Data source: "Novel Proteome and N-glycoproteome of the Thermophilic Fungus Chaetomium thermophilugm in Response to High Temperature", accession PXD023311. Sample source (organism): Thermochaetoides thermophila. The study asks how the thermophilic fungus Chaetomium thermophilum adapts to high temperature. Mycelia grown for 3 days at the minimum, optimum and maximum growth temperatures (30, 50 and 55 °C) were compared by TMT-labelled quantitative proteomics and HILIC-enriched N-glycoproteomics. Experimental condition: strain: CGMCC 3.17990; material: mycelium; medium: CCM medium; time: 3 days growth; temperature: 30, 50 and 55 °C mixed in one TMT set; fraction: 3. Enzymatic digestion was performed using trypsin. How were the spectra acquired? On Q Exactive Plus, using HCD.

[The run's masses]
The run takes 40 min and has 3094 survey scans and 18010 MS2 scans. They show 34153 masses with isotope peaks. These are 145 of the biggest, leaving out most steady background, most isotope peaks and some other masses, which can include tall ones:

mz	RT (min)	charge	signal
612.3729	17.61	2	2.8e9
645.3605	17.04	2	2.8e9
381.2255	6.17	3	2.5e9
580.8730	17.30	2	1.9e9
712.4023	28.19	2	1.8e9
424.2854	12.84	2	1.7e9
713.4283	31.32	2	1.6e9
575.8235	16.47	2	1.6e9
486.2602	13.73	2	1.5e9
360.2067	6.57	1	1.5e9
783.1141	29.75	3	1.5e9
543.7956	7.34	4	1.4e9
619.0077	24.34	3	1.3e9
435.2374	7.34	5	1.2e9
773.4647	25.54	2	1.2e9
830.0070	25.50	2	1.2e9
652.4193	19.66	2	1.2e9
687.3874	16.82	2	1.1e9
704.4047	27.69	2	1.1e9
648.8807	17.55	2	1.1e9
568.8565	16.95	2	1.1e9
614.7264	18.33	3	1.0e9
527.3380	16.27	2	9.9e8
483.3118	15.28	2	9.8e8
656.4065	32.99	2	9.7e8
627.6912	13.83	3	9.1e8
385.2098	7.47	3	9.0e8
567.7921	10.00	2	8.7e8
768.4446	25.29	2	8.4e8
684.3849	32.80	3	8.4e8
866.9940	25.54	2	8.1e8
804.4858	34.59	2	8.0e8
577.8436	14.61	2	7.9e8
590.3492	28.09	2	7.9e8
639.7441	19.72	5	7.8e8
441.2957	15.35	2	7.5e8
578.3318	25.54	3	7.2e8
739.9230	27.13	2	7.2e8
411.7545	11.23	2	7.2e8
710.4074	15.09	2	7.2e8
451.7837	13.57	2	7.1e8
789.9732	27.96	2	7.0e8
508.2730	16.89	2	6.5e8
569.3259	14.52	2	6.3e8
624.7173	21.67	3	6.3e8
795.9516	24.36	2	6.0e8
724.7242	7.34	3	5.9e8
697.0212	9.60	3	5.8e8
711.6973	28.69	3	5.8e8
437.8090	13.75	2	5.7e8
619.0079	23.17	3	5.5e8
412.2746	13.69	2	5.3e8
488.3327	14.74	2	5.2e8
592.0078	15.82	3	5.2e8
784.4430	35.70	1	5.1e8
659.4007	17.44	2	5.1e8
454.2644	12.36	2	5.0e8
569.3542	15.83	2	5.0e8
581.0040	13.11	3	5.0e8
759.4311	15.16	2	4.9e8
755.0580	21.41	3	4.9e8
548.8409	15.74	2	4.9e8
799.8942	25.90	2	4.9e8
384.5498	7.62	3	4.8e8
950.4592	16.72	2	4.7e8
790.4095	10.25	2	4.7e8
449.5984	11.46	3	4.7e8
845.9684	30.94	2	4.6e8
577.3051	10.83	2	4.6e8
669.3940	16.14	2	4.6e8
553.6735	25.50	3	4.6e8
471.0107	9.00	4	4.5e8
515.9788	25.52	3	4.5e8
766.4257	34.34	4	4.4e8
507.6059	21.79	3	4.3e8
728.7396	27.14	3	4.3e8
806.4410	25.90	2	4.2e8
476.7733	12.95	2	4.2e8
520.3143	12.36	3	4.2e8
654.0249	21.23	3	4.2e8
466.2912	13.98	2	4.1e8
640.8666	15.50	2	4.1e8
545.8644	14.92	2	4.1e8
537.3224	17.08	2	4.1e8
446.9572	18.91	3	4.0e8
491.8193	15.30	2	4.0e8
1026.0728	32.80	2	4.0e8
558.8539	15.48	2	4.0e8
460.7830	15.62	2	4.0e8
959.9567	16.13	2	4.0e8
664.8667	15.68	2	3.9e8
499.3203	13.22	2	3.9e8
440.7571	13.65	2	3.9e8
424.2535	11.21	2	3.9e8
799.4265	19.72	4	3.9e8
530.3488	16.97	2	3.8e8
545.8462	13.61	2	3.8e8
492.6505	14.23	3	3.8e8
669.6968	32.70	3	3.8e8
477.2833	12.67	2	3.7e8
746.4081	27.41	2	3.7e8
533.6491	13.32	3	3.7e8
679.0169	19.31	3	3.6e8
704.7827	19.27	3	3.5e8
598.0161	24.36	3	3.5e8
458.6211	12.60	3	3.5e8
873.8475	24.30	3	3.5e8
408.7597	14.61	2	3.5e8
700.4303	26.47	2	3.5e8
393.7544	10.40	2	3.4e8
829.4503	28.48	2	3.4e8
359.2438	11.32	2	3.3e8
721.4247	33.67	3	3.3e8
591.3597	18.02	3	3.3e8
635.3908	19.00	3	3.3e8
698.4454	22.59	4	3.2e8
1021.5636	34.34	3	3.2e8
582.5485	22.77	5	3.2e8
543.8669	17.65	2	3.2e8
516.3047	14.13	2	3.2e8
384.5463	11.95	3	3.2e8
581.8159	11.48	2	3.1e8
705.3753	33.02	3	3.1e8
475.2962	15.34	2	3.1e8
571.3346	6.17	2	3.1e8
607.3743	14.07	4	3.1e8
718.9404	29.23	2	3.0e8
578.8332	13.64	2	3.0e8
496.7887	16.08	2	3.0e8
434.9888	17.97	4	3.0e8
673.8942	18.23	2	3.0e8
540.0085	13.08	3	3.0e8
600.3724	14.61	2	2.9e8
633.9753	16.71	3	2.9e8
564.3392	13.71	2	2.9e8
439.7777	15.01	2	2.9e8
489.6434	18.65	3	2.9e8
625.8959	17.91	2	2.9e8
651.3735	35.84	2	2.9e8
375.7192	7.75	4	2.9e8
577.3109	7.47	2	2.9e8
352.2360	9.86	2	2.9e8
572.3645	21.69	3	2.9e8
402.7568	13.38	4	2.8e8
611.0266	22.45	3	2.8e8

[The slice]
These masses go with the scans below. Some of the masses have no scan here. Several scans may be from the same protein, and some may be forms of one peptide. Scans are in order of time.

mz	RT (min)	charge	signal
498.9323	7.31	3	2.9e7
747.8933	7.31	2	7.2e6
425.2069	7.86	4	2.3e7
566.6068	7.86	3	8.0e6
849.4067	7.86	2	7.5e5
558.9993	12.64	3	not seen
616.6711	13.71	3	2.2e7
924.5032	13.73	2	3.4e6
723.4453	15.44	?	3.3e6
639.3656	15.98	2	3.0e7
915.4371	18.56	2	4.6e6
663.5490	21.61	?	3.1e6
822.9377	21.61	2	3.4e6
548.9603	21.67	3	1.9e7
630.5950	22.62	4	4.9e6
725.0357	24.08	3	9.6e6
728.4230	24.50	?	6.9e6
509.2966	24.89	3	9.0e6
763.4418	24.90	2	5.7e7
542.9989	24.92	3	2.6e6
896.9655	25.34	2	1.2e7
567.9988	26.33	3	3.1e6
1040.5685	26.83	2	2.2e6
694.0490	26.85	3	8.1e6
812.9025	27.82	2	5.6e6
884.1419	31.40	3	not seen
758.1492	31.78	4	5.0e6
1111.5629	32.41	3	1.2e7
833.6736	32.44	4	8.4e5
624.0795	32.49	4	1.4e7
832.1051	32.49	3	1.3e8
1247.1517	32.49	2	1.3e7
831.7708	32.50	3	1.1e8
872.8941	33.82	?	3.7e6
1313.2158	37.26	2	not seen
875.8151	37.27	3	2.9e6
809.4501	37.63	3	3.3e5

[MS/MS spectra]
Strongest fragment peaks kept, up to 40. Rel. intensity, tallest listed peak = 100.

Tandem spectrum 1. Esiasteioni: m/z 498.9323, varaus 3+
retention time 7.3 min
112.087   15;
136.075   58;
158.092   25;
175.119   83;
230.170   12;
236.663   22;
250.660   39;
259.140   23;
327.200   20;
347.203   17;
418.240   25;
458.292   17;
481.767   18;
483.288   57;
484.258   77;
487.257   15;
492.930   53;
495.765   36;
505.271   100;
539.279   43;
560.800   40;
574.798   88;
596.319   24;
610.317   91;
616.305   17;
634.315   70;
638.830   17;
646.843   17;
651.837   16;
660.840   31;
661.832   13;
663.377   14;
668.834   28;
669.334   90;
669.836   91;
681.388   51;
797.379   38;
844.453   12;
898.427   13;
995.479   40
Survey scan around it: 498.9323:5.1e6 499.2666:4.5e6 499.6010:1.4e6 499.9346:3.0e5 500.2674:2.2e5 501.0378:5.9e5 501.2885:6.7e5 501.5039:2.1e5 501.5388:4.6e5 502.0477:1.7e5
Plausible peptides:
#1 [TMT6plex]-NRPTYESAATR (prob. 0.99)
Protein: Carnitine O-acetyltransferase, mitochondrial (CTHT_0034140, G0S646, Chaetomium thermophilum)
Identified fragments: y5 (505.271); b9^2+ (610.317); b8^2+ (574.798); y1 (175.119); y6 (634.315); imm(Y) (136.075); b2-17 (483.288); p-18^3+ (492.930); b4-17 (681.388); b7^2+ (539.279); y9 (995.479); b2^2+ (250.660); y7 (797.379); b6^2+ (495.765); b10^2+ (660.840); y4 (418.240); y1-17 (158.092); y2-17 (259.140); y6-18 (616.305); y3 (347.203); b10-18^2+ (651.837); y5-18 (487.257); imm(R-17) (112.087); y8 (898.427); b5-17 (844.453); tag ion (230.170)

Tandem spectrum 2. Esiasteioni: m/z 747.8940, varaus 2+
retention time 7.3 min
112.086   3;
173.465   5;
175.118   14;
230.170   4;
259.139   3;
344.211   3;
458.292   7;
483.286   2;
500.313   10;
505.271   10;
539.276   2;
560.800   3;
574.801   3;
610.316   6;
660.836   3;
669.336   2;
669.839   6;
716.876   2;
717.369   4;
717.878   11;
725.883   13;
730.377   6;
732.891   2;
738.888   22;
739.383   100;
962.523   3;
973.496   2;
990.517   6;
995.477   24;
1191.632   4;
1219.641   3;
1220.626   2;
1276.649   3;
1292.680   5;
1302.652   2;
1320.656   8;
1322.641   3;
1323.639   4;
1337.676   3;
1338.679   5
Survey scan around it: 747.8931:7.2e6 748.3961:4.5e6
The same neutral mass as scan 1, in a different charge state and at about the same time. Recurring here: scan 1's b7^2+, b8^2+, b9^2+, b10^2+, y1, y5 and y9.
Plausible peptides:
#1 [TMT6plex]-NRPTYESAATR (prob. 0.99)
Protein: Carnitine O-acetyltransferase, mitochondrial (CTHT_0034140, G0S646, Chaetomium thermophilum)
Identified fragments: p-17^2+ (739.383); y9 (995.477); p-18^2+ (738.888); y1 (175.118); b2 (500.313); y5 (505.271); b10 (1320.656); b9^2+ (610.316); b6 (990.517); a10 (1292.680); tag ion (230.170); b8^2+ (574.801); y2-17 (259.139); b10^2+ (660.836); b1 (344.211); a6 (962.523); imm(R-17) (112.086); b10-18 (1302.652); b6-17 (973.496); b7^2+ (539.276); b2-17 (483.286)

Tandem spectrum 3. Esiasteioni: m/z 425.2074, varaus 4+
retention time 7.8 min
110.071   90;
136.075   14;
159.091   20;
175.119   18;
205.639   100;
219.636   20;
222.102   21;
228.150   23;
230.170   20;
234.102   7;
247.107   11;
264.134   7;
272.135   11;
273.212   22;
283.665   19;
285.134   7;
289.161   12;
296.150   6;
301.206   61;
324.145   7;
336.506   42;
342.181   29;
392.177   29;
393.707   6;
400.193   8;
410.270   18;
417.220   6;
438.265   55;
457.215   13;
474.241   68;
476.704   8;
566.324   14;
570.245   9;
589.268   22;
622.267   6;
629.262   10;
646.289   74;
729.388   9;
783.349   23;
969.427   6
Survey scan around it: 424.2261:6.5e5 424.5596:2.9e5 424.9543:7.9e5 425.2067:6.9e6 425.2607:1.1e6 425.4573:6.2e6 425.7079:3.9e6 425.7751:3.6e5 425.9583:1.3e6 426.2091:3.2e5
Plausible peptides:
#1 [TMT6plex]-AHQYWHGDGQNR (prob. 0.99)
Protein: Carnitine O-acetyltransferase, mitochondrial (CTHT_0034140, G0S646, Chaetomium thermophilum)
Identified fragments: imm(H) (110.071); y6 (646.289); y4 (474.241); b1 (301.206); b2 (438.265); y7^2+ (392.177); y7 (783.349); a1 (273.212); y5 (589.268); b2^2+ (219.636); imm(W) (159.091); tag ion (230.170); b3^2+ (283.665); a2 (410.270); y1 (175.119); b3 (566.324); imm(Y) (136.075); y4-17 (457.215); y2 (289.161); y2-17 (272.135); y6-17 (629.262); b4 (729.388); y8-17^2+ (476.704); y3-17 (400.193); WH internal (324.145); WH-28 internal (296.150); y3 (417.220); y8 (969.427); y10-17^2+ (622.267)

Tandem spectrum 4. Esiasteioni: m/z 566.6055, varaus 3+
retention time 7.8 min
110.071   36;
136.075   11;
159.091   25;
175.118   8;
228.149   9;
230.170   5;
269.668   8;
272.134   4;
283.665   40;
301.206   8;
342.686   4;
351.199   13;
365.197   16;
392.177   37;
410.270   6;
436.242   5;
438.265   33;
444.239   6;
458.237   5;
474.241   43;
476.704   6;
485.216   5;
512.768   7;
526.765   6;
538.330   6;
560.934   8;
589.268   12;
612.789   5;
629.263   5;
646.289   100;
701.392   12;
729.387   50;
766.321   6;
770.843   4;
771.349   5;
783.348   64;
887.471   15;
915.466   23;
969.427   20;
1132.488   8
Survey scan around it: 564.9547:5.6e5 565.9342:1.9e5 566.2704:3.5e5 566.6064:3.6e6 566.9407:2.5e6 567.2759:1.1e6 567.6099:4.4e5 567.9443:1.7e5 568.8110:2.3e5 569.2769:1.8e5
The same neutral mass as scan 3, at another charge and at about the same time. The peaks in common include scan 3's b4, y1, y4, y5, y6, y7, y7^2+ and y8.
Plausible peptides:
#1 [TMT6plex]-AHQYWHGDGQNR (prob. 0.99)
Protein: Carnitine O-acetyltransferase, mitochondrial (CTHT_0034140, G0S646, Chaetomium thermophilum)
Identified fragments: y6 (646.289); y7 (783.348); b4 (729.387); y4 (474.241); b3^2+ (283.665); y7^2+ (392.177); imm(H) (110.071); b2 (438.265); imm(W) (159.091); b5 (915.466); y8 (969.427); b4^2+ (365.197); a5 (887.471); y5 (589.268); a4 (701.392); imm(Y) (136.075); b1 (301.206); y1 (175.118); y9 (1132.488); p-17^3+ (560.934); y8-17^2+ (476.704); y7-17 (766.321); a3 (538.330); b6^2+ (526.765); a2 (410.270); y6-17 (629.263); tag ion (230.170); b5^2+ (458.237); b8^2+ (612.789); y8^2+ (485.216); y2-17 (272.134)

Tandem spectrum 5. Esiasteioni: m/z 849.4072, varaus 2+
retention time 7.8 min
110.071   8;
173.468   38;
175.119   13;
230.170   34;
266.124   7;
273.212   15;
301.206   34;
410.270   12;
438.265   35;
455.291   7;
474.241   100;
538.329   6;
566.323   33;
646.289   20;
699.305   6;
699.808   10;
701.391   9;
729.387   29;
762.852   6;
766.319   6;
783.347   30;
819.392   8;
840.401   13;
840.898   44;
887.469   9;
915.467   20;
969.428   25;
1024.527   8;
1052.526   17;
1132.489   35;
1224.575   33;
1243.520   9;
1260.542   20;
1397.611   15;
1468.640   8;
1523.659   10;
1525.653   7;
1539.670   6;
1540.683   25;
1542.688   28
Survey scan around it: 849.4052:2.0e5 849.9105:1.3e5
The same neutral mass as scan 3, in a different charge state and at about the same time. Shared peaks include that scan's b2, b3, b4, y1, y4, y6, y7 and y8.
Plausible peptides:
#1 [TMT6plex]-AHQYWHGDGQNR (prob. 0.99)
Protein: Carnitine O-acetyltransferase, mitochondrial (CTHT_0034140, G0S646, Chaetomium thermophilum)
Identified fragments: y4 (474.241); p-17^2+ (840.898); y9 (1132.489); b2 (438.265); b1 (301.206); tag ion (230.170); b3 (566.323); b8 (1224.575); y7 (783.347); b4 (729.387); y8 (969.428); b5 (915.467); y6 (646.289); y10 (1260.542); b6 (1052.526); a1 (273.212); y11 (1397.611); y1 (175.119); p-18^2+ (840.401); a2 (410.270); y11^2+ isotope (699.808); a5 (887.469); a4 (701.391); y10-17 (1243.520); a6 (1024.527); imm(H) (110.071); HQ internal (266.124); y7-17 (766.319); y11^2+ (699.305); a3 (538.329)

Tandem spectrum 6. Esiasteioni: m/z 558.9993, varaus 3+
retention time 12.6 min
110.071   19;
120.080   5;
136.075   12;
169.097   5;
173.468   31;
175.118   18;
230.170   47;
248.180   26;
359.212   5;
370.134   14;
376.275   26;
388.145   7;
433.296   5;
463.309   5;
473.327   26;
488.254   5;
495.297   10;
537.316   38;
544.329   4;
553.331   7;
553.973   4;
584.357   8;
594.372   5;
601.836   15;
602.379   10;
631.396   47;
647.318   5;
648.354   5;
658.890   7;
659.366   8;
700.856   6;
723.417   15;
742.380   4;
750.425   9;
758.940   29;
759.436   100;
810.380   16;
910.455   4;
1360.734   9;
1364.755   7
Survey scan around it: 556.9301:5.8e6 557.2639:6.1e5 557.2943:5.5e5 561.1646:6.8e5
Plausible peptides:
#1 [TMT6plex]-EELK[TMT6plex]DEPK[TMT6plex] (prob. 0.99)
Protein: Protein arginine methyltransferase NDUFAF7 (CTHT_0070890, G0SFH9, Chaetomium thermophilum)
Identified fragments: tag ion (230.170); b5^2+ (537.316); y2 (473.327); y1 (376.275); b6^2+ (601.836); y3-18 (584.357); y7^2+ (658.890); y6^2+ (594.372); b2 (488.254); b1 (359.212)

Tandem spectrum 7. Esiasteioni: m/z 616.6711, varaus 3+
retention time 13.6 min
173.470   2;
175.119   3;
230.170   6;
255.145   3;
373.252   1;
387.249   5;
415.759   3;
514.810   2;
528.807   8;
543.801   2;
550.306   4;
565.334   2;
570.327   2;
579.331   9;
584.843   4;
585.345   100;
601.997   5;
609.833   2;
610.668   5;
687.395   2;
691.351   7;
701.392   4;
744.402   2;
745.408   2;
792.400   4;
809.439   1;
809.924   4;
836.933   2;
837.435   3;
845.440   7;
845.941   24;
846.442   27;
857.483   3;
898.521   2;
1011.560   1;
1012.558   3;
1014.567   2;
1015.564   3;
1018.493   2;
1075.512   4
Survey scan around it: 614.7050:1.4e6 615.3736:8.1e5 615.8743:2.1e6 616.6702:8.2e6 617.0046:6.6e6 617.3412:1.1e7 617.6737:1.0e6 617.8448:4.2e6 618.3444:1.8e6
Plausible peptides:
#1 [TMT6plex]-GK[TMT6plex]EGPETPFSQGR (prob. 0.99)
Protein: Aconitate hydratase, mitochondrial (CTHT_0062780, G0SE79, Chaetomium thermophilum)
Identified fragments: b7^2+ (579.331); b6^2+ (528.807); y6 (691.351); tag ion (230.170); p-18^3+ (610.668); b3^2+ (387.249); y7 (792.400); b9^2+ (701.392); y10 (1075.512); b4^2+ (415.759); y1 (175.119); y9 (1018.493); b7-18^2+ (570.327)

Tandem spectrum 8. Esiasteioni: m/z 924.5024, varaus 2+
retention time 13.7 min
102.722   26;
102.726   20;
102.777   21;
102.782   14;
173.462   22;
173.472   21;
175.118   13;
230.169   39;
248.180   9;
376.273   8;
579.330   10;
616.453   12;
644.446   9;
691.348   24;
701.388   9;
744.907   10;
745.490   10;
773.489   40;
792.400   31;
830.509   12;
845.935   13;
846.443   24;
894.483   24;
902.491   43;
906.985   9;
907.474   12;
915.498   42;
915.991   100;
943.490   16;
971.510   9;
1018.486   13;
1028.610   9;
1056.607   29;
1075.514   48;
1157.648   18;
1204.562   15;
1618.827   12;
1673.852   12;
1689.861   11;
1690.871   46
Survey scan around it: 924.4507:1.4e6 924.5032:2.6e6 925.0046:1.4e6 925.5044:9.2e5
Same neutral mass as scan 7, in a different charge state and at about the same time. Shared peaks include scan 7's b7^2+, b9^2+, y1, y6, y7, y9 and y10.
Plausible peptides:
#1 [TMT6plex]-GK[TMT6plex]EGPETPFSQGR (prob. 0.99)
Protein: Aconitate hydratase, mitochondrial (CTHT_0062780, G0SE79, Chaetomium thermophilum)
Identified fragments: p-17^2+ (915.991); y10 (1075.514); p-18^2+ (915.498); b3 (773.489); tag ion (230.169); y7 (792.400); b6 (1056.607); y6 (691.348); b7 (1157.648); y11 (1204.562); y1 (175.118); y9 (1018.486); b4 (830.509); a2 (616.453); b7^2+ (579.330); a3 (745.490); b10^2+ (744.907); b2 (644.446); b9^2+ (701.388); a6 (1028.610)

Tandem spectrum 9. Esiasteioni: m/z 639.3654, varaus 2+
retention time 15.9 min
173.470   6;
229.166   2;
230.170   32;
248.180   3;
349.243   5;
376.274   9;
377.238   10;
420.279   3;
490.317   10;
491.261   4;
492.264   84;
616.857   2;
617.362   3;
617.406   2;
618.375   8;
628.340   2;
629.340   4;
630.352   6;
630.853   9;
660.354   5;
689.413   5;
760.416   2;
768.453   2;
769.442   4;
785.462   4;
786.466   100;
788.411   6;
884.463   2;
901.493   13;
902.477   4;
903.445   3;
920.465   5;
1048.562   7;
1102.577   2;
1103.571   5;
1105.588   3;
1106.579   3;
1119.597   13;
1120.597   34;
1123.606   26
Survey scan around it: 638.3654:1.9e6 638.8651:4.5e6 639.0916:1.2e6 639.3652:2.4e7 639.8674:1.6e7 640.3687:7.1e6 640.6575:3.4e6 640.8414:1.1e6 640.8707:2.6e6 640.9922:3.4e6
Plausible peptides:
#1 [TMT6plex]-FDPAQNK[TMT6plex] (prob. 0.99)
Protein: Carnitine O-acetyltransferase, mitochondrial (CTHT_0034140, G0S646, Chaetomium thermophilum)
Identified fragments: y5 (786.466); b2 (492.264); tag ion (230.170); y6 (901.493); b1 (377.238); y2 (490.317); y1 (376.274); p-17^2+ (630.853); y3 (618.375); b5 (788.411); a1 (349.243); y4 (689.413); b4 (660.354); y5-17 (769.442); a5 (760.416)

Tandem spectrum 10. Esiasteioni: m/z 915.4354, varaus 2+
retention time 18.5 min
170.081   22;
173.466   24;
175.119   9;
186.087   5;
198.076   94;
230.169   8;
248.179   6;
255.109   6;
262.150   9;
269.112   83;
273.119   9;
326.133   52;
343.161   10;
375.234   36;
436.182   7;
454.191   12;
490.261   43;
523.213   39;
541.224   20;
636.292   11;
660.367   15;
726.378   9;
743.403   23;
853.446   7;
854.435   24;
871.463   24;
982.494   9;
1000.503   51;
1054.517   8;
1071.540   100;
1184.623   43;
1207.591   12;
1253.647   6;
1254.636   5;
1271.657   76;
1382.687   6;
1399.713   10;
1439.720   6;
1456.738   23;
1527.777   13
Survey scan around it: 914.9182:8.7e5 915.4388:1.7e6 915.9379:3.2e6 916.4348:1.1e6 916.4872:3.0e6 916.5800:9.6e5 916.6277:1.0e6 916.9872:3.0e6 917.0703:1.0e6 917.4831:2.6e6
Plausible peptides: none found

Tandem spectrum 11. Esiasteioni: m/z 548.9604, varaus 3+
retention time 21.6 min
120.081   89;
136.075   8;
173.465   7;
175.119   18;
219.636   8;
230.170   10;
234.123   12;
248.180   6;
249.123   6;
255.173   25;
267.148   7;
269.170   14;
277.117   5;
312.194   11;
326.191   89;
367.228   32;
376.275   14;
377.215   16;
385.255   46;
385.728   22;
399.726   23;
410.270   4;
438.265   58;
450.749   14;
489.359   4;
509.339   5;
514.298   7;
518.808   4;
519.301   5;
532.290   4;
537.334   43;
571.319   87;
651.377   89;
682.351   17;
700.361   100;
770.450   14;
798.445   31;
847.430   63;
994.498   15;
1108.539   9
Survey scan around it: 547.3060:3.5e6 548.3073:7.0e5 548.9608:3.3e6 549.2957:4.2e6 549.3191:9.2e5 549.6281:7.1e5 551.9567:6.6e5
Plausible peptides:
#1 [TMT6plex]-HAVNFFEGEPLR (prob. 0.99)
Protein: Vacuolar protein 8 (CTHT_0028960, G0S7V6, Chaetomium thermophilum)
Identified fragments: y6 (700.361); imm(F) (120.081); b4^2+ (326.191); b4 (651.377); y5 (571.319); y7 (847.430); b2 (438.265); y3 (385.255); b3 (537.334); b1 (367.228); b5 (798.445); b5^2+ (399.726); y1 (175.119); y6-18 (682.351); y8 (994.498); b3^2+ (269.170); a5 (770.450); tag ion (230.170); y9 (1108.539); b2^2+ (219.636); y4 (514.298); FE-28 internal (249.123); FE internal (277.117); a3 (509.339); a2 (410.270)

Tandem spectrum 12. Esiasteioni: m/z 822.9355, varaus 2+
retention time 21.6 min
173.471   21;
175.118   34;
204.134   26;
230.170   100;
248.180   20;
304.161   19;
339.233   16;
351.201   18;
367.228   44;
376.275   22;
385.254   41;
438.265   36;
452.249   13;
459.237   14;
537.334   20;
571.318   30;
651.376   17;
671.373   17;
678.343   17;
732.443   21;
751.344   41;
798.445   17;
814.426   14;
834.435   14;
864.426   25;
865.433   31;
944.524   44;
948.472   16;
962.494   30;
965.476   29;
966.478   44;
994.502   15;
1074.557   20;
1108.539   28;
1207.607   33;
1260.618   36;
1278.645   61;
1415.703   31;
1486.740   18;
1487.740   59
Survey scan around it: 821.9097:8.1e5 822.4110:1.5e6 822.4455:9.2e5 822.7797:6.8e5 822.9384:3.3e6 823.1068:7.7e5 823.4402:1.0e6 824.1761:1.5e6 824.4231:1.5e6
Same neutral mass as scan 11, in a different charge state and at about the same time. Recurring here: that scan's b3, b4, b5, y1, y3, y5, y8 and y9.
Plausible peptides:
#1 [TMT6plex]-HAVNFFEGEPLR (prob. 0.99)
Protein: Vacuolar protein 8 (CTHT_0028960, G0S7V6, Chaetomium thermophilum)
Identified fragments: tag ion (230.170); y11 (1278.645); b1 (367.228); y3 (385.254); b9 (1260.618); b2 (438.265); y1 (175.118); y10 (1207.607); y5 (571.318); y9 (1108.539); b3 (537.334); b7 (1074.557); b4 (651.376); b5 (798.445); a1 (339.233); y8 (994.502); p-17^2+ (814.426)

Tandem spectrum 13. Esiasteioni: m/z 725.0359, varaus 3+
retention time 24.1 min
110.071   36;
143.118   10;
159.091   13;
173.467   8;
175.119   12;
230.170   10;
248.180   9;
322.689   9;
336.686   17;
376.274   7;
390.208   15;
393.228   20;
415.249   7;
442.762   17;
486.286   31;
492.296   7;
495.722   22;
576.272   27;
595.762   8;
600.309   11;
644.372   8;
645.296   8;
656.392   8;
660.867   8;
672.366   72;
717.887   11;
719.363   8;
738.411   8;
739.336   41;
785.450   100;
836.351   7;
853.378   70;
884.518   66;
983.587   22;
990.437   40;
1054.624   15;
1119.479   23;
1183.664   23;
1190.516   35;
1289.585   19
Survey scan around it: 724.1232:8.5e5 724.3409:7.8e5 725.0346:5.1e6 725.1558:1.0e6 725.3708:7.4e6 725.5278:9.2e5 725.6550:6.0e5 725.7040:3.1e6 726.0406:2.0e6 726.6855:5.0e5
Plausible peptides:
#1 [TMT6plex]-GQAWLVVAEHNYGEGSAR (prob. 0.99)
Protein: Aconitate hydratase, mitochondrial (CTHT_0062780, G0SE79, Chaetomium thermophilum)
Identified fragments: b5 (785.450); b4 (672.366); y8 (853.378); b6 (884.518); y7 (739.336); y9 (990.437); imm(H) (110.071); y11 (1190.516); b3 (486.286); y6 (576.272); y10 (1119.479); b9 (1183.664); y9^2+ (495.722); b7 (983.587); y12 (1289.585); y4 (390.208); b8 (1054.624); imm(W) (159.091); y1 (175.119); b11^2+ (717.887); tag ion (230.170); y12^2+ (645.296); y11^2+ (595.762); a4 (644.372); p-17^3+ (719.363); b10^2+ (660.867); b2 (415.249); y8-17 (836.351)

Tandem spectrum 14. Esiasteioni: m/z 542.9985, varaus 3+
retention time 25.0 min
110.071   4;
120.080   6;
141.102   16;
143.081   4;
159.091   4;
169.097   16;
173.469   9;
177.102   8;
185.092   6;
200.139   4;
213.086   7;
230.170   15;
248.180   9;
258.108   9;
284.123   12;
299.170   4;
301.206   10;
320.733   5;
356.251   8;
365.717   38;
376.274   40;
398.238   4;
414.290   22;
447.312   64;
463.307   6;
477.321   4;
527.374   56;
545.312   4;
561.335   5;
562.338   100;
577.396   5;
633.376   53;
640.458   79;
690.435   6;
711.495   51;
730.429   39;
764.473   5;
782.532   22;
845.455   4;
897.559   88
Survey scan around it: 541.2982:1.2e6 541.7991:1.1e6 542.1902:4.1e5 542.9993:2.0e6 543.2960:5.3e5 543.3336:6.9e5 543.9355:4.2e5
Plausible peptides:
#1 [TMT6plex]-AILLAADPAN[Deamidated]AK[TMT6plex] (prob. 0.99)
Protein: Carnitine O-acetyltransferase, mitochondrial (CTHT_0034140, G0S646, Chaetomium thermophilum)
Identified fragments: y3 (562.338); b7 (897.559); b4 (640.458); y2 (447.312); b3 (527.374); y4 (633.376); b5 (711.495); y1 (376.274); y5 (730.429); y5^2+ (365.717); b6 (782.532); b2 (414.290); PA-28 internal (141.102); PA internal (169.097); tag ion (230.170); ADP internal (284.123); b1 (301.206); AAD internal (258.108); DP internal (213.086); DP-28 internal (185.092); y6 (845.455); y3-17 (545.312); AA internal (143.081)

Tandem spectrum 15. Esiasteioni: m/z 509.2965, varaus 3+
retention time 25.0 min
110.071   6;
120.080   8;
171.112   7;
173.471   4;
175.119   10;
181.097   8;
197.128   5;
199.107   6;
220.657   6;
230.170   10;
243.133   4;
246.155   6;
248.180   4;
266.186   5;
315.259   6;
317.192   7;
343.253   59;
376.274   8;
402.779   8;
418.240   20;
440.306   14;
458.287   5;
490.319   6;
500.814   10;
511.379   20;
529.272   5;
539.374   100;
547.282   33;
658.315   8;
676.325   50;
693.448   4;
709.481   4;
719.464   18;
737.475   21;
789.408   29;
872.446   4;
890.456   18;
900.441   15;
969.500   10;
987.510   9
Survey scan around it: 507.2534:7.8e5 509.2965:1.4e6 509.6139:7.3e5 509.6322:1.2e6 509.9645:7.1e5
Plausible peptides:
#1 [TMT6plex]-LPVPTLEETAAR (prob. 0.99)
Protein: Carnitine O-acetyltransferase, mitochondrial (CTHT_0034140, G0S646, Chaetomium thermophilum)
Identified fragments: b3 (539.374); b1 (343.253); y6 (676.325); y5 (547.282); y7 (789.408); b5 (737.475); a3 (511.379); y4 (418.240); b5-18 (719.464); y8 (890.456); b2 (440.306); tag ion (230.170); y1 (175.119); y9-18 (969.500); y9 (987.510); PT-18 internal (181.097); y6-18 (658.315); y3 (317.192); PT-28 internal (171.112); PT internal (199.107); a1 (315.259); y2 (246.155); y5-18 (529.272); PV internal (197.128); y8-18 (872.446); a5 (709.481); LE internal (243.133)

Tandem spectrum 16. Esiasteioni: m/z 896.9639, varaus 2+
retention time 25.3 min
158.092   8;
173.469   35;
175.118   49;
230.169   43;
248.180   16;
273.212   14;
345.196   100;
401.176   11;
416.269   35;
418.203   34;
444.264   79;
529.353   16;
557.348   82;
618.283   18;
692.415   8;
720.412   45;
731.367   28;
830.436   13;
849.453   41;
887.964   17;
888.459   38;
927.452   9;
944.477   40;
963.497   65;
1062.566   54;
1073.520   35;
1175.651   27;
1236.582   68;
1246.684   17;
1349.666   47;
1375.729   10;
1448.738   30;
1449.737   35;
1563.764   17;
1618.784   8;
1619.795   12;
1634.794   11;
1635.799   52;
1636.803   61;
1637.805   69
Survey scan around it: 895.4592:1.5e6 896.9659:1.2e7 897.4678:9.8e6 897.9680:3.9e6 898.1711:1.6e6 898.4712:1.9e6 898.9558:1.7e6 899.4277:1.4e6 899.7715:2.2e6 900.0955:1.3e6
Plausible peptides:
#1 [TMT6plex]-DVLYENVLAENER (prob. 0.99)
Protein: Vacuolar protein 8 (CTHT_0028960, G0S7V6, Chaetomium thermophilum)
Identified fragments: b1 (345.196); b3 (557.348); b2 (444.264); y10 (1236.582); b6 (963.497); b7 (1062.566); y1 (175.118); y11 (1349.666); b4 (720.412); tag ion (230.169); b5 (849.453); y8 (944.477); p-17^2+ (888.459); a2 (416.269); y9 (1073.520); y12 isotope (1449.737); y3 (418.203); y12 (1448.738); y6 (731.367); b8 (1175.651); y5 (618.283); p-18^2+ (887.964); b9 (1246.684); a3 (529.353); y7 (830.436); y3-17 (401.176); b10 (1375.729); y8-17 (927.452); y1-17 (158.092); a4 (692.415)

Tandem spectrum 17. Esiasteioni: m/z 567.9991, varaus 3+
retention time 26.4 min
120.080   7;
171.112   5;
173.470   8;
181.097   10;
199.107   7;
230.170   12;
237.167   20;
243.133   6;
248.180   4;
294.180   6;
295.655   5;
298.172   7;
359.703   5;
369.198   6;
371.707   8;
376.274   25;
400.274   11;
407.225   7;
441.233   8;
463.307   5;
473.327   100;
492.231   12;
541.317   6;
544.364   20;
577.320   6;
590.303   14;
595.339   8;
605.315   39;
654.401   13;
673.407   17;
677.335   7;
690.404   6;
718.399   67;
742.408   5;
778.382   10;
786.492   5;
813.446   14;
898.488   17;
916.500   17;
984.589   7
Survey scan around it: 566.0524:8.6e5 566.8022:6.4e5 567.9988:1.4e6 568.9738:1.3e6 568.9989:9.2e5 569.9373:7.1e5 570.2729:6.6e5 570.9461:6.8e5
Plausible peptides:
#1 [TMT6plex]-DM[Oxidation]LLPTLEAPK[TMT6plex] (prob. 0.99)
Protein: Carnitine O-acetyltransferase, mitochondrial (CTHT_0034140, G0S646, Chaetomium thermophilum)
Identified fragments: y2 (473.327); b4 (718.399); b3 (605.315); y1 (376.274); y2^2+ (237.167); y3 (544.364); y4 (673.407); b6 (916.500); b6-18 (898.488); b4-64 (654.401); b2 (492.231); tag ion (230.170); PT-18 internal (181.097); PTLE internal (441.233); PT internal (199.107); y7 (984.589); a4 (690.404); LE internal (243.133); b3-64 (541.317); a3 (577.320); y5 (786.492); PT-28 internal (171.112)

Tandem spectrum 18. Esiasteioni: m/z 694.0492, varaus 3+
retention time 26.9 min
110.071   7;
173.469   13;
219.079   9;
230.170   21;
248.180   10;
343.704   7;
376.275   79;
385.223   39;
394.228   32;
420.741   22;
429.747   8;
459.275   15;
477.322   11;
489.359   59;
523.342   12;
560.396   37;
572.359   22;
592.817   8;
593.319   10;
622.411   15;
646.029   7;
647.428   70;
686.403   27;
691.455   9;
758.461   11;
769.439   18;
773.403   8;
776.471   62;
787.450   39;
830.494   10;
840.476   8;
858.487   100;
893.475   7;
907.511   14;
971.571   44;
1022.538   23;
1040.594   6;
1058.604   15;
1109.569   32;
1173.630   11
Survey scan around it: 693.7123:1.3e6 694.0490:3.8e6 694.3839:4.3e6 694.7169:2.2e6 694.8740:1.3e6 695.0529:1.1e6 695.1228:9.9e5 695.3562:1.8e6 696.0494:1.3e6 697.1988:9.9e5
Plausible peptides:
#1 [TMT6plex]-TQLNTALSN[Deamidated]MESALK[TMT6plex] (prob. 0.99)
Protein: Indoleamine 2,3-dioxygenase-like protein (CTHT_0051700, G0SDG5, Chaetomium thermophilum)
Identified fragments: b6 (858.487); y1 (376.275); y4 (647.428); y5 (776.471); y2 (489.359); b7 (971.571); b5 (787.450); y3 (560.396); y8 (1109.569); b4 (686.403); y7 (1022.538); b3 (572.359); tag ion (230.170); b5-18 (769.439); b8 (1058.604); b2 (459.275); y6 (907.511); y5-18 (758.461); b9 (1173.630); a6 (830.494); b6-18 (840.476); b8-18 (1040.594)

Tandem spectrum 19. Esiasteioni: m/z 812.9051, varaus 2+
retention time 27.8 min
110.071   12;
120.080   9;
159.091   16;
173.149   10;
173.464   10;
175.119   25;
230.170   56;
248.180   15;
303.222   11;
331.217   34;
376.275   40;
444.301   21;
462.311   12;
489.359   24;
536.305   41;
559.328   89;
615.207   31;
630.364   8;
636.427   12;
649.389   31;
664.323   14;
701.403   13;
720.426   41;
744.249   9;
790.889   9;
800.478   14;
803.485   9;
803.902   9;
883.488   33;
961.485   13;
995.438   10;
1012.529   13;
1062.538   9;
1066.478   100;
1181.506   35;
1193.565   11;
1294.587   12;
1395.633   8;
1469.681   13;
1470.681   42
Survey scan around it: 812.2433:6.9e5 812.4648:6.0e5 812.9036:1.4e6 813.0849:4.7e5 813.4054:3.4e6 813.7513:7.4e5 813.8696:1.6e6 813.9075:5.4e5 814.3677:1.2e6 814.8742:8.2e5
Plausible peptides:
#1 [TMT6plex]-TIN[Deamidated]AAMETMWAR (prob. 0.99)
Protein: Indoleamine 2,3-dioxygenase-like protein (CTHT_0051700, G0SDG5, Chaetomium thermophilum)
Identified fragments: y9 (1066.478); b3 (559.328); tag ion (230.170); y10 (1181.506); b1 (331.217); y1 (175.119); b2 (444.301); imm(W) (159.091); y5 (664.323); b7 (961.485); b5 (701.403); y11 (1294.587); a1 (303.222); b9 (1193.565); y8 (995.438); b8 (1062.538); p-18^2+ (803.902); b4 (630.364)

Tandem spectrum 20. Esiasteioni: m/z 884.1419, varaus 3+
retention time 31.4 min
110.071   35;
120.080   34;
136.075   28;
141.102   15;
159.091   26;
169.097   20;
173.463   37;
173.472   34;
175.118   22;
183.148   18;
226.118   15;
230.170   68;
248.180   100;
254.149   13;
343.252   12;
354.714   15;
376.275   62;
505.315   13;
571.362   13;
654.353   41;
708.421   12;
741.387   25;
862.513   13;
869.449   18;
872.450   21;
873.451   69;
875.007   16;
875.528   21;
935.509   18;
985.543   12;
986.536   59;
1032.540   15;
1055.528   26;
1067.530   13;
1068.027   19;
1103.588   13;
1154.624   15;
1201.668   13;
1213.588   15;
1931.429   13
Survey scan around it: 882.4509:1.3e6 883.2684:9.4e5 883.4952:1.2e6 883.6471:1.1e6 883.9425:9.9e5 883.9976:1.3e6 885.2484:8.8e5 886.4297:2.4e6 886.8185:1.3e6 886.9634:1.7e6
Plausible peptides:
#1 [TMT6plex]-LN[Deamidated]TGQEIPAIGLGTWQSPPGEVR (prob. 0.60)
#2 [TMT6plex]-LNTGQ[Deamidated]EIPAIGLGTWQSPPGEVR (prob. 0.25)
#3 another sequence or form (prob. 0.15)
Protein: Reductase-like protein (CTHT_0011490, G0S0W6, Chaetomium thermophilum)
Identified fragments under the best match: b6 (873.451); tag ion (230.170); b7 (986.536); y6 (654.353); y9 (1055.528); imm(W) (159.091); y7 (741.387); y1 (175.118); y8 (869.449); b9 (1154.624); y11 (1213.588); b1 (343.252)

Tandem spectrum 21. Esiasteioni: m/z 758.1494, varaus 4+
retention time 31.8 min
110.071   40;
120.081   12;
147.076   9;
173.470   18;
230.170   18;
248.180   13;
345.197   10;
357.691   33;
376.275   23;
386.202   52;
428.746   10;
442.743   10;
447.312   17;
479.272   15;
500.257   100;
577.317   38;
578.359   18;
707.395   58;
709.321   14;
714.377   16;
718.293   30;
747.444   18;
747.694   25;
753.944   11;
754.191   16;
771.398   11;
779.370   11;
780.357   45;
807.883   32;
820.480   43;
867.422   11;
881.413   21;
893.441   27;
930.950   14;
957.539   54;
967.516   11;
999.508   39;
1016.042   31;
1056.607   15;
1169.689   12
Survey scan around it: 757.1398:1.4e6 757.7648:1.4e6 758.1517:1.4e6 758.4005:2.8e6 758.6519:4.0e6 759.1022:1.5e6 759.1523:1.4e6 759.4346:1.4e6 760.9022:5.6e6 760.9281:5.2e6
Plausible peptides:
#1 [TMT6plex]-AFEHGLDPSSSEAGFVLVHIEMAK[TMT6plex] (prob. 0.99)
Protein: Indoleamine 2,3-dioxygenase-like protein (CTHT_0051700, G0SDG5, Chaetomium thermophilum)
Identified fragments: b7^2+ (500.257); y4 (707.395); y6 (957.539); b5^2+ (386.202); y5 (820.480); imm(H) (110.071); b7 (999.508); b3 (577.317); b4^2+ (357.691); b14^2+ (807.883); y17^2+ (1016.042); y1 (376.275); b15^2+ (881.413); tag ion (230.170); y2 (447.312); b4 (714.377); y7 (1056.607); y6^2+ (479.272); b16^2+ (930.950); y8 (1169.689); imm(F) (120.081); b5 (771.398); b13^2+ (779.370); y16^2+ (967.516); y4-18^2+ (345.197); b6^2+ (442.743)

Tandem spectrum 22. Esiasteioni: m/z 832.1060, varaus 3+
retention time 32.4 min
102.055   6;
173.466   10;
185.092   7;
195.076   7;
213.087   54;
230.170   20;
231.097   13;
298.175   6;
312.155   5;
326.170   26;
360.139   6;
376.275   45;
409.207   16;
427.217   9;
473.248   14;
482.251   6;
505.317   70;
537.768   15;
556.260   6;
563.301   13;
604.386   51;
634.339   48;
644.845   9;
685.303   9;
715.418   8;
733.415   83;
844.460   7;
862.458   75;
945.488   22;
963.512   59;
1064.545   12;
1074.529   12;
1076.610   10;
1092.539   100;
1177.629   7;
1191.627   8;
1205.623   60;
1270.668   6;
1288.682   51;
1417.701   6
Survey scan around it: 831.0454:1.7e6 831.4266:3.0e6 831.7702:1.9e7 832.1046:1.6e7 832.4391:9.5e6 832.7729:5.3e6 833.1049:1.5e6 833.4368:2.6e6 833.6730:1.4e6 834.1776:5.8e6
Plausible peptides:
#1 [TMT6plex]-FGEAVETELPDLTEEVEK[TMT6plex] at M+1 (prob. 0.99)
Protein: Indoleamine 2,3-dioxygenase-like protein (CTHT_0051700, G0SDG5, Chaetomium thermophilum)
Identified fragments: b8 (1092.539); y2 (505.317); b9 (1205.623); PD internal (213.087); y3 (604.386); y9 (1288.682); b4 (634.339); y1 (376.275); LPD internal (326.170); b7-18 (945.488); tag ion (230.170); ET internal (231.097); b3 (563.301); b8-18 (1074.529); a8 (1064.545); y7 (1076.610); PDLT internal (427.217); PDLTEE internal (685.303); y9^2+ (644.845); y8 (1191.627); y4-18 (715.418); PD-28 internal (185.092); a9 (1177.629); y5-18 (844.460); PDLTE internal (556.260); b11 (1417.701); y9-18 (1270.668); imm(E) (102.055); ETE internal (360.139)

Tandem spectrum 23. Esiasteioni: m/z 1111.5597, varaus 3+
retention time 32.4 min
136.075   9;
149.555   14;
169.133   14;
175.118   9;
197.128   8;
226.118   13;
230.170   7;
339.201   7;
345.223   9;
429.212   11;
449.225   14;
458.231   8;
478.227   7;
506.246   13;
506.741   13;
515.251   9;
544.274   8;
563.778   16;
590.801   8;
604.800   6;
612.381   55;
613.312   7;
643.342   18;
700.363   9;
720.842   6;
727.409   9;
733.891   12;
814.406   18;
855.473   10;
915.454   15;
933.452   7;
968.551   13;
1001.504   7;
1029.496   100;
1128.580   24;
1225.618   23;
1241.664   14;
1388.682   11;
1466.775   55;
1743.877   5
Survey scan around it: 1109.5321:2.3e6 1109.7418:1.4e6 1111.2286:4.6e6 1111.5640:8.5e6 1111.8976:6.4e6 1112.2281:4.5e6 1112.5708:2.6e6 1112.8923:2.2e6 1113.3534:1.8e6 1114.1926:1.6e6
Plausible peptides:
#1 [TMT6plex]-GPC[Carbamidomethyl]VGNTNPVYSINYPQLC[Carbamidomethyl]LQDGPLGIR at M+1 (prob. 0.98)
Protein: Beta-glucosidase cel3A (CTHT_0064940, G0SG40, Chaetomium thermophilum)
Identified fragments: b8 (1029.496); y13 (1466.775); y6 (612.381); y10 (1128.580); b10 (1225.618); b4 (643.342); b6 (814.406); b7 (915.454); y11 (1241.664); PV-28 internal (169.133); PQ internal (226.118); y9 (968.551); y13^2+ (733.891); b11 (1388.682); y8 (855.473); y1 (175.118); y7 (727.409); b5 (700.363); imm(Y) (136.075); y3 (345.223); PV internal (197.128); b3 (544.274); YSIN internal (478.227); PQL internal (339.201); tag ion (230.170); a8 (1001.504); y15 (1743.877)

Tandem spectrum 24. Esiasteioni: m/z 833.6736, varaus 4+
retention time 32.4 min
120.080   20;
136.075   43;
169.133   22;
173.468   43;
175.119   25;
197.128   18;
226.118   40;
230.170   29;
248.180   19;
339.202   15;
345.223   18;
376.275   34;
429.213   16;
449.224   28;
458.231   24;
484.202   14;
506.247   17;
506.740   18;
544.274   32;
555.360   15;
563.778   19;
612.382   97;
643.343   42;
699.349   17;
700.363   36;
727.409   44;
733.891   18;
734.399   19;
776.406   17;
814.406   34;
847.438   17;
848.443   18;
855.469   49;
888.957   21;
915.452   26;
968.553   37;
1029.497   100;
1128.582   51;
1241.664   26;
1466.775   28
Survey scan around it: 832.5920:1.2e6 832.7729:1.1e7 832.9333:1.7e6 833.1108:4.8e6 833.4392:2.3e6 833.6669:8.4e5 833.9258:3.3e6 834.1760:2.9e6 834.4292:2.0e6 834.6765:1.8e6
Plausible peptides:
#1 [TMT6plex]-GPC[Carbamidomethyl]VGNTNPVYSINYPQLC[Carbamidomethyl]LQDGPLGIR (prob. 0.99)
Protein: Beta-glucosidase cel3A (CTHT_0064940, G0SG40, Chaetomium thermophilum)
Identified fragments: b8 (1029.497); y6 (612.382); y10 (1128.582); y8 (855.469); y7 (727.409); imm(Y) (136.075); b4 (643.343); PQ internal (226.118); y9 (968.553); b5 (700.363); b6 (814.406); b3 (544.274); tag ion (230.170); y13 (1466.775); b7 (915.452); y11 (1241.664); y1 (175.119); PV-28 internal (169.133); y13^2+ isotope (734.399); y3 (345.223); PV internal (197.128); y13^2+ (733.891); PQL internal (339.202); y5 (555.360)

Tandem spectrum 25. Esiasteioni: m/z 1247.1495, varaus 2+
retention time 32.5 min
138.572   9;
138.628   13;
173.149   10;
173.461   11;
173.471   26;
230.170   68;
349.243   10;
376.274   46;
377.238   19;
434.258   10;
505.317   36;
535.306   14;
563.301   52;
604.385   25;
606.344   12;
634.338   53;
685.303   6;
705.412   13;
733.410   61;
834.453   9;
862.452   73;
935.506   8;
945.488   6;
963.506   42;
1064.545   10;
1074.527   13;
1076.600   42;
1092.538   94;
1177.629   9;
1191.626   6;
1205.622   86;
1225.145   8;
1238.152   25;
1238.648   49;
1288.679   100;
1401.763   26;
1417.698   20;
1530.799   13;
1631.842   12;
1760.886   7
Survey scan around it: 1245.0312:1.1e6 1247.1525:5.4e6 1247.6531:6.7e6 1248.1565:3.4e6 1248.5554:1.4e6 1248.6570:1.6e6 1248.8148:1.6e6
Plausible peptides:
#1 [TMT6plex]-FGEAVETELPDLTEEVEK[TMT6plex] (prob. 0.99)
Protein: Indoleamine 2,3-dioxygenase-like protein (CTHT_0051700, G0SDG5, Chaetomium thermophilum)
Identified fragments: y9 (1288.679); b8 (1092.538); b9 (1205.622); b6 (862.452); tag ion (230.170); b5 (733.410); b4 (634.338); b3 (563.301); p-17^2+ (1238.648); y1 (376.274); y7 (1076.600); y2 (505.317); y10 (1401.763); y3 (604.385); p-18^2+ (1238.152); b11 (1417.698); b1 (377.238); a3 (535.306); b8-18 (1074.527); a5 (705.412); a4 (606.344); b13 (1631.842); b2 (434.258); a8 (1064.545); a1 (349.243); a9 (1177.629); a6 (834.453); b14 (1760.886); b7-18 (945.488); PDLTEE internal (685.303); y8 (1191.626)

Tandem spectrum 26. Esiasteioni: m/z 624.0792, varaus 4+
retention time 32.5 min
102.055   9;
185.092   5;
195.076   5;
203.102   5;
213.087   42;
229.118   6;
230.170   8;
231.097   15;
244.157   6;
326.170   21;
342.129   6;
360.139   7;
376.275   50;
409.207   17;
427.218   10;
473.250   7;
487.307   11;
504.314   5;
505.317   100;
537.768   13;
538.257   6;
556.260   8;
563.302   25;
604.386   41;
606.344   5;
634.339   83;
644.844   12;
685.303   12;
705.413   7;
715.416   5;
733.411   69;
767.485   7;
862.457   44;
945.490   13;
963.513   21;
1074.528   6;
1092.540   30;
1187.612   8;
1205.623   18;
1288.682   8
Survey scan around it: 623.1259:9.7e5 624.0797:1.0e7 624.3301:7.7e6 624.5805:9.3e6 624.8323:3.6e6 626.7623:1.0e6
The same neutral mass as scan 25, at another charge and at about the same time. The peaks in common include that scan's b5, b6, b8, b9, y1, y2, y3 and y9.
Plausible peptides:
#1 [TMT6plex]-FGEAVETELPDLTEEVEK[TMT6plex] (prob. 0.99)
Protein: Indoleamine 2,3-dioxygenase-like protein (CTHT_0051700, G0SDG5, Chaetomium thermophilum)
Identified fragments: y2 (505.317); b4 (634.339); b5 (733.411); y1 (376.275); b6 (862.457); PD internal (213.087); y3 (604.386); b8 (1092.540); b3 (563.302); LPD internal (326.170); b9 (1205.623); ET internal (231.097); b7-18 (945.490); PDLTEE internal (685.303); y9^2+ (644.844); y2-18 (487.307); PDLT internal (427.218); imm(E) (102.055); tag ion (230.170); PDLTE internal (556.260); b9-18 (1187.612); y9 (1288.682); ETE internal (360.139); a5 (705.413); ETE-18 internal (342.129); b8-18 (1074.528); y2-18^2+ (244.157); VE internal (229.118); ET-28 internal (203.102); PD-28 internal (185.092); y4-18 (715.416); a4 (606.344)

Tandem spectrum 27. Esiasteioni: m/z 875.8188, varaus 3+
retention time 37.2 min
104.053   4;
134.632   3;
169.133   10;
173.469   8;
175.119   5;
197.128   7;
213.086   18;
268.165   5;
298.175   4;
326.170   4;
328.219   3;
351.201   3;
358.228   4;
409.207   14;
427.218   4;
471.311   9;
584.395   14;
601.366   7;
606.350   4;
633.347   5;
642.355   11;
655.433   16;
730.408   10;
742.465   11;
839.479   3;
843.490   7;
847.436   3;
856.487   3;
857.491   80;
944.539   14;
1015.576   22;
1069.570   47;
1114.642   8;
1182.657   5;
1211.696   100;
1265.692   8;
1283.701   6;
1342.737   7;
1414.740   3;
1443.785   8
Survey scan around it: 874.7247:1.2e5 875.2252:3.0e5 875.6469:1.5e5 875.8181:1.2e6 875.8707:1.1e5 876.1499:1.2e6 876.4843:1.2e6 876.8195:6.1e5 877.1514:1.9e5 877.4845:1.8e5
Plausible peptides:
#1 [TMT6plex]-QILASDPDITMPVATIEALIER (prob. 0.99)
Protein: Uncharacterized protein (CTHT_0030620, G0S442, Chaetomium thermophilum)
Identified fragments: y11 (1211.696); b6 (857.491); b8 (1069.570); y9 (1015.576); DP internal (213.086); b4 (655.433); y8 (944.539); b3 (584.395); b5 (742.465); PV-28 internal (169.133); y6 (730.408); b2 (471.311); b10-18 (1265.692); y10 (1114.642); y13 (1443.785); PV internal (197.128); y12 (1342.737); y5 (601.366); y7 (843.490); b10 (1283.701); b9 (1182.657); PVA internal (268.165); y1 (175.119); b1 (358.228); imm(M) (104.053); y11^2+ (606.350); PDI internal (326.170); PDIT internal (427.218); b11 (1414.740); b6-18 (839.479)

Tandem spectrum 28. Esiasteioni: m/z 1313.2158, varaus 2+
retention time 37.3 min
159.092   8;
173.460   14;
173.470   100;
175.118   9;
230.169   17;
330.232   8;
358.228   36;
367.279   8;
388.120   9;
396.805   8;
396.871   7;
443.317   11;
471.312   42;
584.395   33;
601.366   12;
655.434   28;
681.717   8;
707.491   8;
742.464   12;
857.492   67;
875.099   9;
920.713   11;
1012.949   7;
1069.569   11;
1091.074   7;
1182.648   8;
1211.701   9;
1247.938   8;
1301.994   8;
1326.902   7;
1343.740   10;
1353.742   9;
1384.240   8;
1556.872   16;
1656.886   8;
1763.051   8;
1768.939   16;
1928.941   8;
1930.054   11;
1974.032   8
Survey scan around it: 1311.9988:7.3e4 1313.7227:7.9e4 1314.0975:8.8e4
The same neutral mass as scan 27, at another charge and at about the same time. Recurring here: that scan's b4, b5, b6, b8, b9, y1, y5 and y11.
Plausible peptides:
#1 [TMT6plex]-QILASDPDITMPVATIEALIER (prob. 0.99)
Protein: Uncharacterized protein (CTHT_0030620, G0S442, Chaetomium thermophilum)
Identified fragments: b6 (857.492); b2 (471.312); b1 (358.228); b3 (584.395); b4 (655.434); tag ion (230.169); y14 (1556.872); y16 (1768.939); b5 (742.464); y5 (601.366); a2 (443.317); b8 (1069.569); y1 (175.118); y11 (1211.701); a1 (330.232); b9 (1182.648)

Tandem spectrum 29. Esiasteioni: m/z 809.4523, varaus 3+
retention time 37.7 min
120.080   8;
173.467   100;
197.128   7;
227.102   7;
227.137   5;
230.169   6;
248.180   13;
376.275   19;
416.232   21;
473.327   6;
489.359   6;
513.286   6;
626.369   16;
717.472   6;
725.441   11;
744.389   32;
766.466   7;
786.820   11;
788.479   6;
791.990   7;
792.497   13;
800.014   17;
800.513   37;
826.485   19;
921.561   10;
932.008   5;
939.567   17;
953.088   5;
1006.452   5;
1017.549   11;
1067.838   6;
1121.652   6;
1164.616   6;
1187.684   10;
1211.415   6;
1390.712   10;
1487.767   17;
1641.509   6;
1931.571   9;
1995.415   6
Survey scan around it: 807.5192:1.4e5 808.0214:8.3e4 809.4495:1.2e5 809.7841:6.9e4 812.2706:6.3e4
Plausible peptides:
#1 [TMT6plex]-ADPIVTLPPEFSALESLLQ[Deamidated]R (prob. 0.80)
#2 another sequence or form (prob. 0.20)
Protein: Indoleamine 2,3-dioxygenase-like protein (CTHT_0051700, G0SDG5, Chaetomium thermophilum), if the peptide is right
Identified fragments: y13^2+ (744.389); b2 (416.232); b6 (826.485); b7 (939.567); y13 (1487.767); b4 (626.369); b5 (725.441); y9 (1017.549); b7-18 (921.561); y12 (1390.712); imm(F) (120.080); tag ion (230.169); y10 (1164.616); b3 (513.286)

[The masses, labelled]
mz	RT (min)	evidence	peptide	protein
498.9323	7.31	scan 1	[TMT6plex]-NRPTYESAATR	Carnitine O-acetyltransferase, mitochondrial (G0S646)
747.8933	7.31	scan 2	[TMT6plex]-NRPTYESAATR	Carnitine O-acetyltransferase, mitochondrial (G0S646)
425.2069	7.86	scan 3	[TMT6plex]-AHQYWHGDGQNR	Carnitine O-acetyltransferase, mitochondrial (G0S646)
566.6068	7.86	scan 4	[TMT6plex]-AHQYWHGDGQNR	Carnitine O-acetyltransferase, mitochondrial (G0S646)
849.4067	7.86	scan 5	[TMT6plex]-AHQYWHGDGQNR	Carnitine O-acetyltransferase, mitochondrial (G0S646)
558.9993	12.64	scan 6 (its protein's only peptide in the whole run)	[TMT6plex]-EELK[TMT6plex]DEPK[TMT6plex]	Protein arginine methyltransferase NDUFAF7 (G0SFH9) (rests on one peptide)
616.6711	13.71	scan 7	[TMT6plex]-GK[TMT6plex]EGPETPFSQGR	Aconitate hydratase, mitochondrial (G0SE79)
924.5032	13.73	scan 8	[TMT6plex]-GK[TMT6plex]EGPETPFSQGR	Aconitate hydratase, mitochondrial (G0SE79)
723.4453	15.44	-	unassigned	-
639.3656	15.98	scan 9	[TMT6plex]-FDPAQNK[TMT6plex]	Carnitine O-acetyltransferase, mitochondrial (G0S646)
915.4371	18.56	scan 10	unassigned	-
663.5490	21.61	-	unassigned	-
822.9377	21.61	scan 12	[TMT6plex]-HAVNFFEGEPLR	Vacuolar protein 8 (G0S7V6)
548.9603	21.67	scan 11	[TMT6plex]-HAVNFFEGEPLR	Vacuolar protein 8 (G0S7V6)
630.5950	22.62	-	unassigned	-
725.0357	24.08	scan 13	[TMT6plex]-GQAWLVVAEHNYGEGSAR	Aconitate hydratase, mitochondrial (G0SE79)
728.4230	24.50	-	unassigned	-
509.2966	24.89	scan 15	[TMT6plex]-LPVPTLEETAAR	Carnitine O-acetyltransferase, mitochondrial (G0S646)
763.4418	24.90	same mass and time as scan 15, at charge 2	[TMT6plex]-LPVPTLEETAAR	Carnitine O-acetyltransferase, mitochondrial (G0S646)
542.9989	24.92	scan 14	[TMT6plex]-AILLAADPAN[Deamidated]AK[TMT6plex]	Carnitine O-acetyltransferase, mitochondrial (G0S646)
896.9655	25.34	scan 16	[TMT6plex]-DVLYENVLAENER	Vacuolar protein 8 (G0S7V6)
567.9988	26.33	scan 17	[TMT6plex]-DM[Oxidation]LLPTLEAPK[TMT6plex]	Carnitine O-acetyltransferase, mitochondrial (G0S646)
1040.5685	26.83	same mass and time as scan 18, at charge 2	[TMT6plex]-TQLNTALSN[Deamidated]MESALK[TMT6plex]	Indoleamine 2,3-dioxygenase-like protein (G0SDG5)
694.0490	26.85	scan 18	[TMT6plex]-TQLNTALSN[Deamidated]MESALK[TMT6plex]	Indoleamine 2,3-dioxygenase-like protein (G0SDG5)
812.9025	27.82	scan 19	[TMT6plex]-TIN[Deamidated]AAMETMWAR	Indoleamine 2,3-dioxygenase-like protein (G0SDG5)
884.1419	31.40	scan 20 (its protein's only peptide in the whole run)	[TMT6plex]-LN[Deamidated]TGQEIPAIGLGTWQSPPGEVR (site uncertain)	Reductase-like protein (G0S0W6) (rests on one peptide)
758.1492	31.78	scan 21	[TMT6plex]-AFEHGLDPSSSEAGFVLVHIEMAK[TMT6plex]	Indoleamine 2,3-dioxygenase-like protein (G0SDG5)
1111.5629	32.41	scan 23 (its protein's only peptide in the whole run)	[TMT6plex]-GPC[Carbamidomethyl]VGNTNPVYSINYPQLC[Carbamidomethyl]LQDGPLGIR at M+1	Beta-glucosidase cel3A (G0SG40) (rests on one peptide)
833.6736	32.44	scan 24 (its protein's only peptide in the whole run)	[TMT6plex]-GPC[Carbamidomethyl]VGNTNPVYSINYPQLC[Carbamidomethyl]LQDGPLGIR	Beta-glucosidase cel3A (G0SG40) (rests on one peptide)
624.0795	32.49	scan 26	[TMT6plex]-FGEAVETELPDLTEEVEK[TMT6plex]	Indoleamine 2,3-dioxygenase-like protein (G0SDG5)
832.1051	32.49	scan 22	[TMT6plex]-FGEAVETELPDLTEEVEK[TMT6plex] at M+1	Indoleamine 2,3-dioxygenase-like protein (G0SDG5)
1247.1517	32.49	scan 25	[TMT6plex]-FGEAVETELPDLTEEVEK[TMT6plex]	Indoleamine 2,3-dioxygenase-like protein (G0SDG5)
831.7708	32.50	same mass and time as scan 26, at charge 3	[TMT6plex]-FGEAVETELPDLTEEVEK[TMT6plex]	Indoleamine 2,3-dioxygenase-like protein (G0SDG5)
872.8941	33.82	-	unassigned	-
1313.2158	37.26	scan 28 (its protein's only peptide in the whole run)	[TMT6plex]-QILASDPDITMPVATIEALIER	Uncharacterized protein (G0S442) (rests on one peptide)
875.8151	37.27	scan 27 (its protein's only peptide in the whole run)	[TMT6plex]-QILASDPDITMPVATIEALIER	Uncharacterized protein (G0S442) (rests on one peptide)
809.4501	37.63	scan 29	[TMT6plex]-ADPIVTLPPEFSALESLLQ[Deamidated]R (uncertain)	Indoleamine 2,3-dioxygenase-like protein (G0SDG5), if the peptide is right

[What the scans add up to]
- Scans 1, 2, 3, 4, 5, 9, 14, 15 and 17: 6 peptides of Carnitine O-acetyltransferase, mitochondrial (CTHT_0034140, G0S646, Chaetomium thermophilum). These scans cover residues 35-46, 190-196, 257-268, 294-305, 435-445 and 598-608 of its 611 residues.
- Scans 7, 8 and 13: 2 peptides of Aconitate hydratase, mitochondrial (CTHT_0062780, G0SE79, Chaetomium thermophilum). These scans cover residues 552-564 and 679-696 of its 812 residues.
- Scans 11, 12 and 16: 2 peptides of Vacuolar protein 8 (CTHT_0028960, G0S7V6, Chaetomium thermophilum). These scans cover residues 15-27 and 41-52 of its 554 residues.
- Scans 18, 19, 21, 22, 25 and 26: 4 peptides of Indoleamine 2,3-dioxygenase-like protein (CTHT_0051700, G0SDG5, Chaetomium thermophilum). These scans cover residues 73-90, 186-209 and 233-259 of its 477 residues. Scan 29 may belong here too.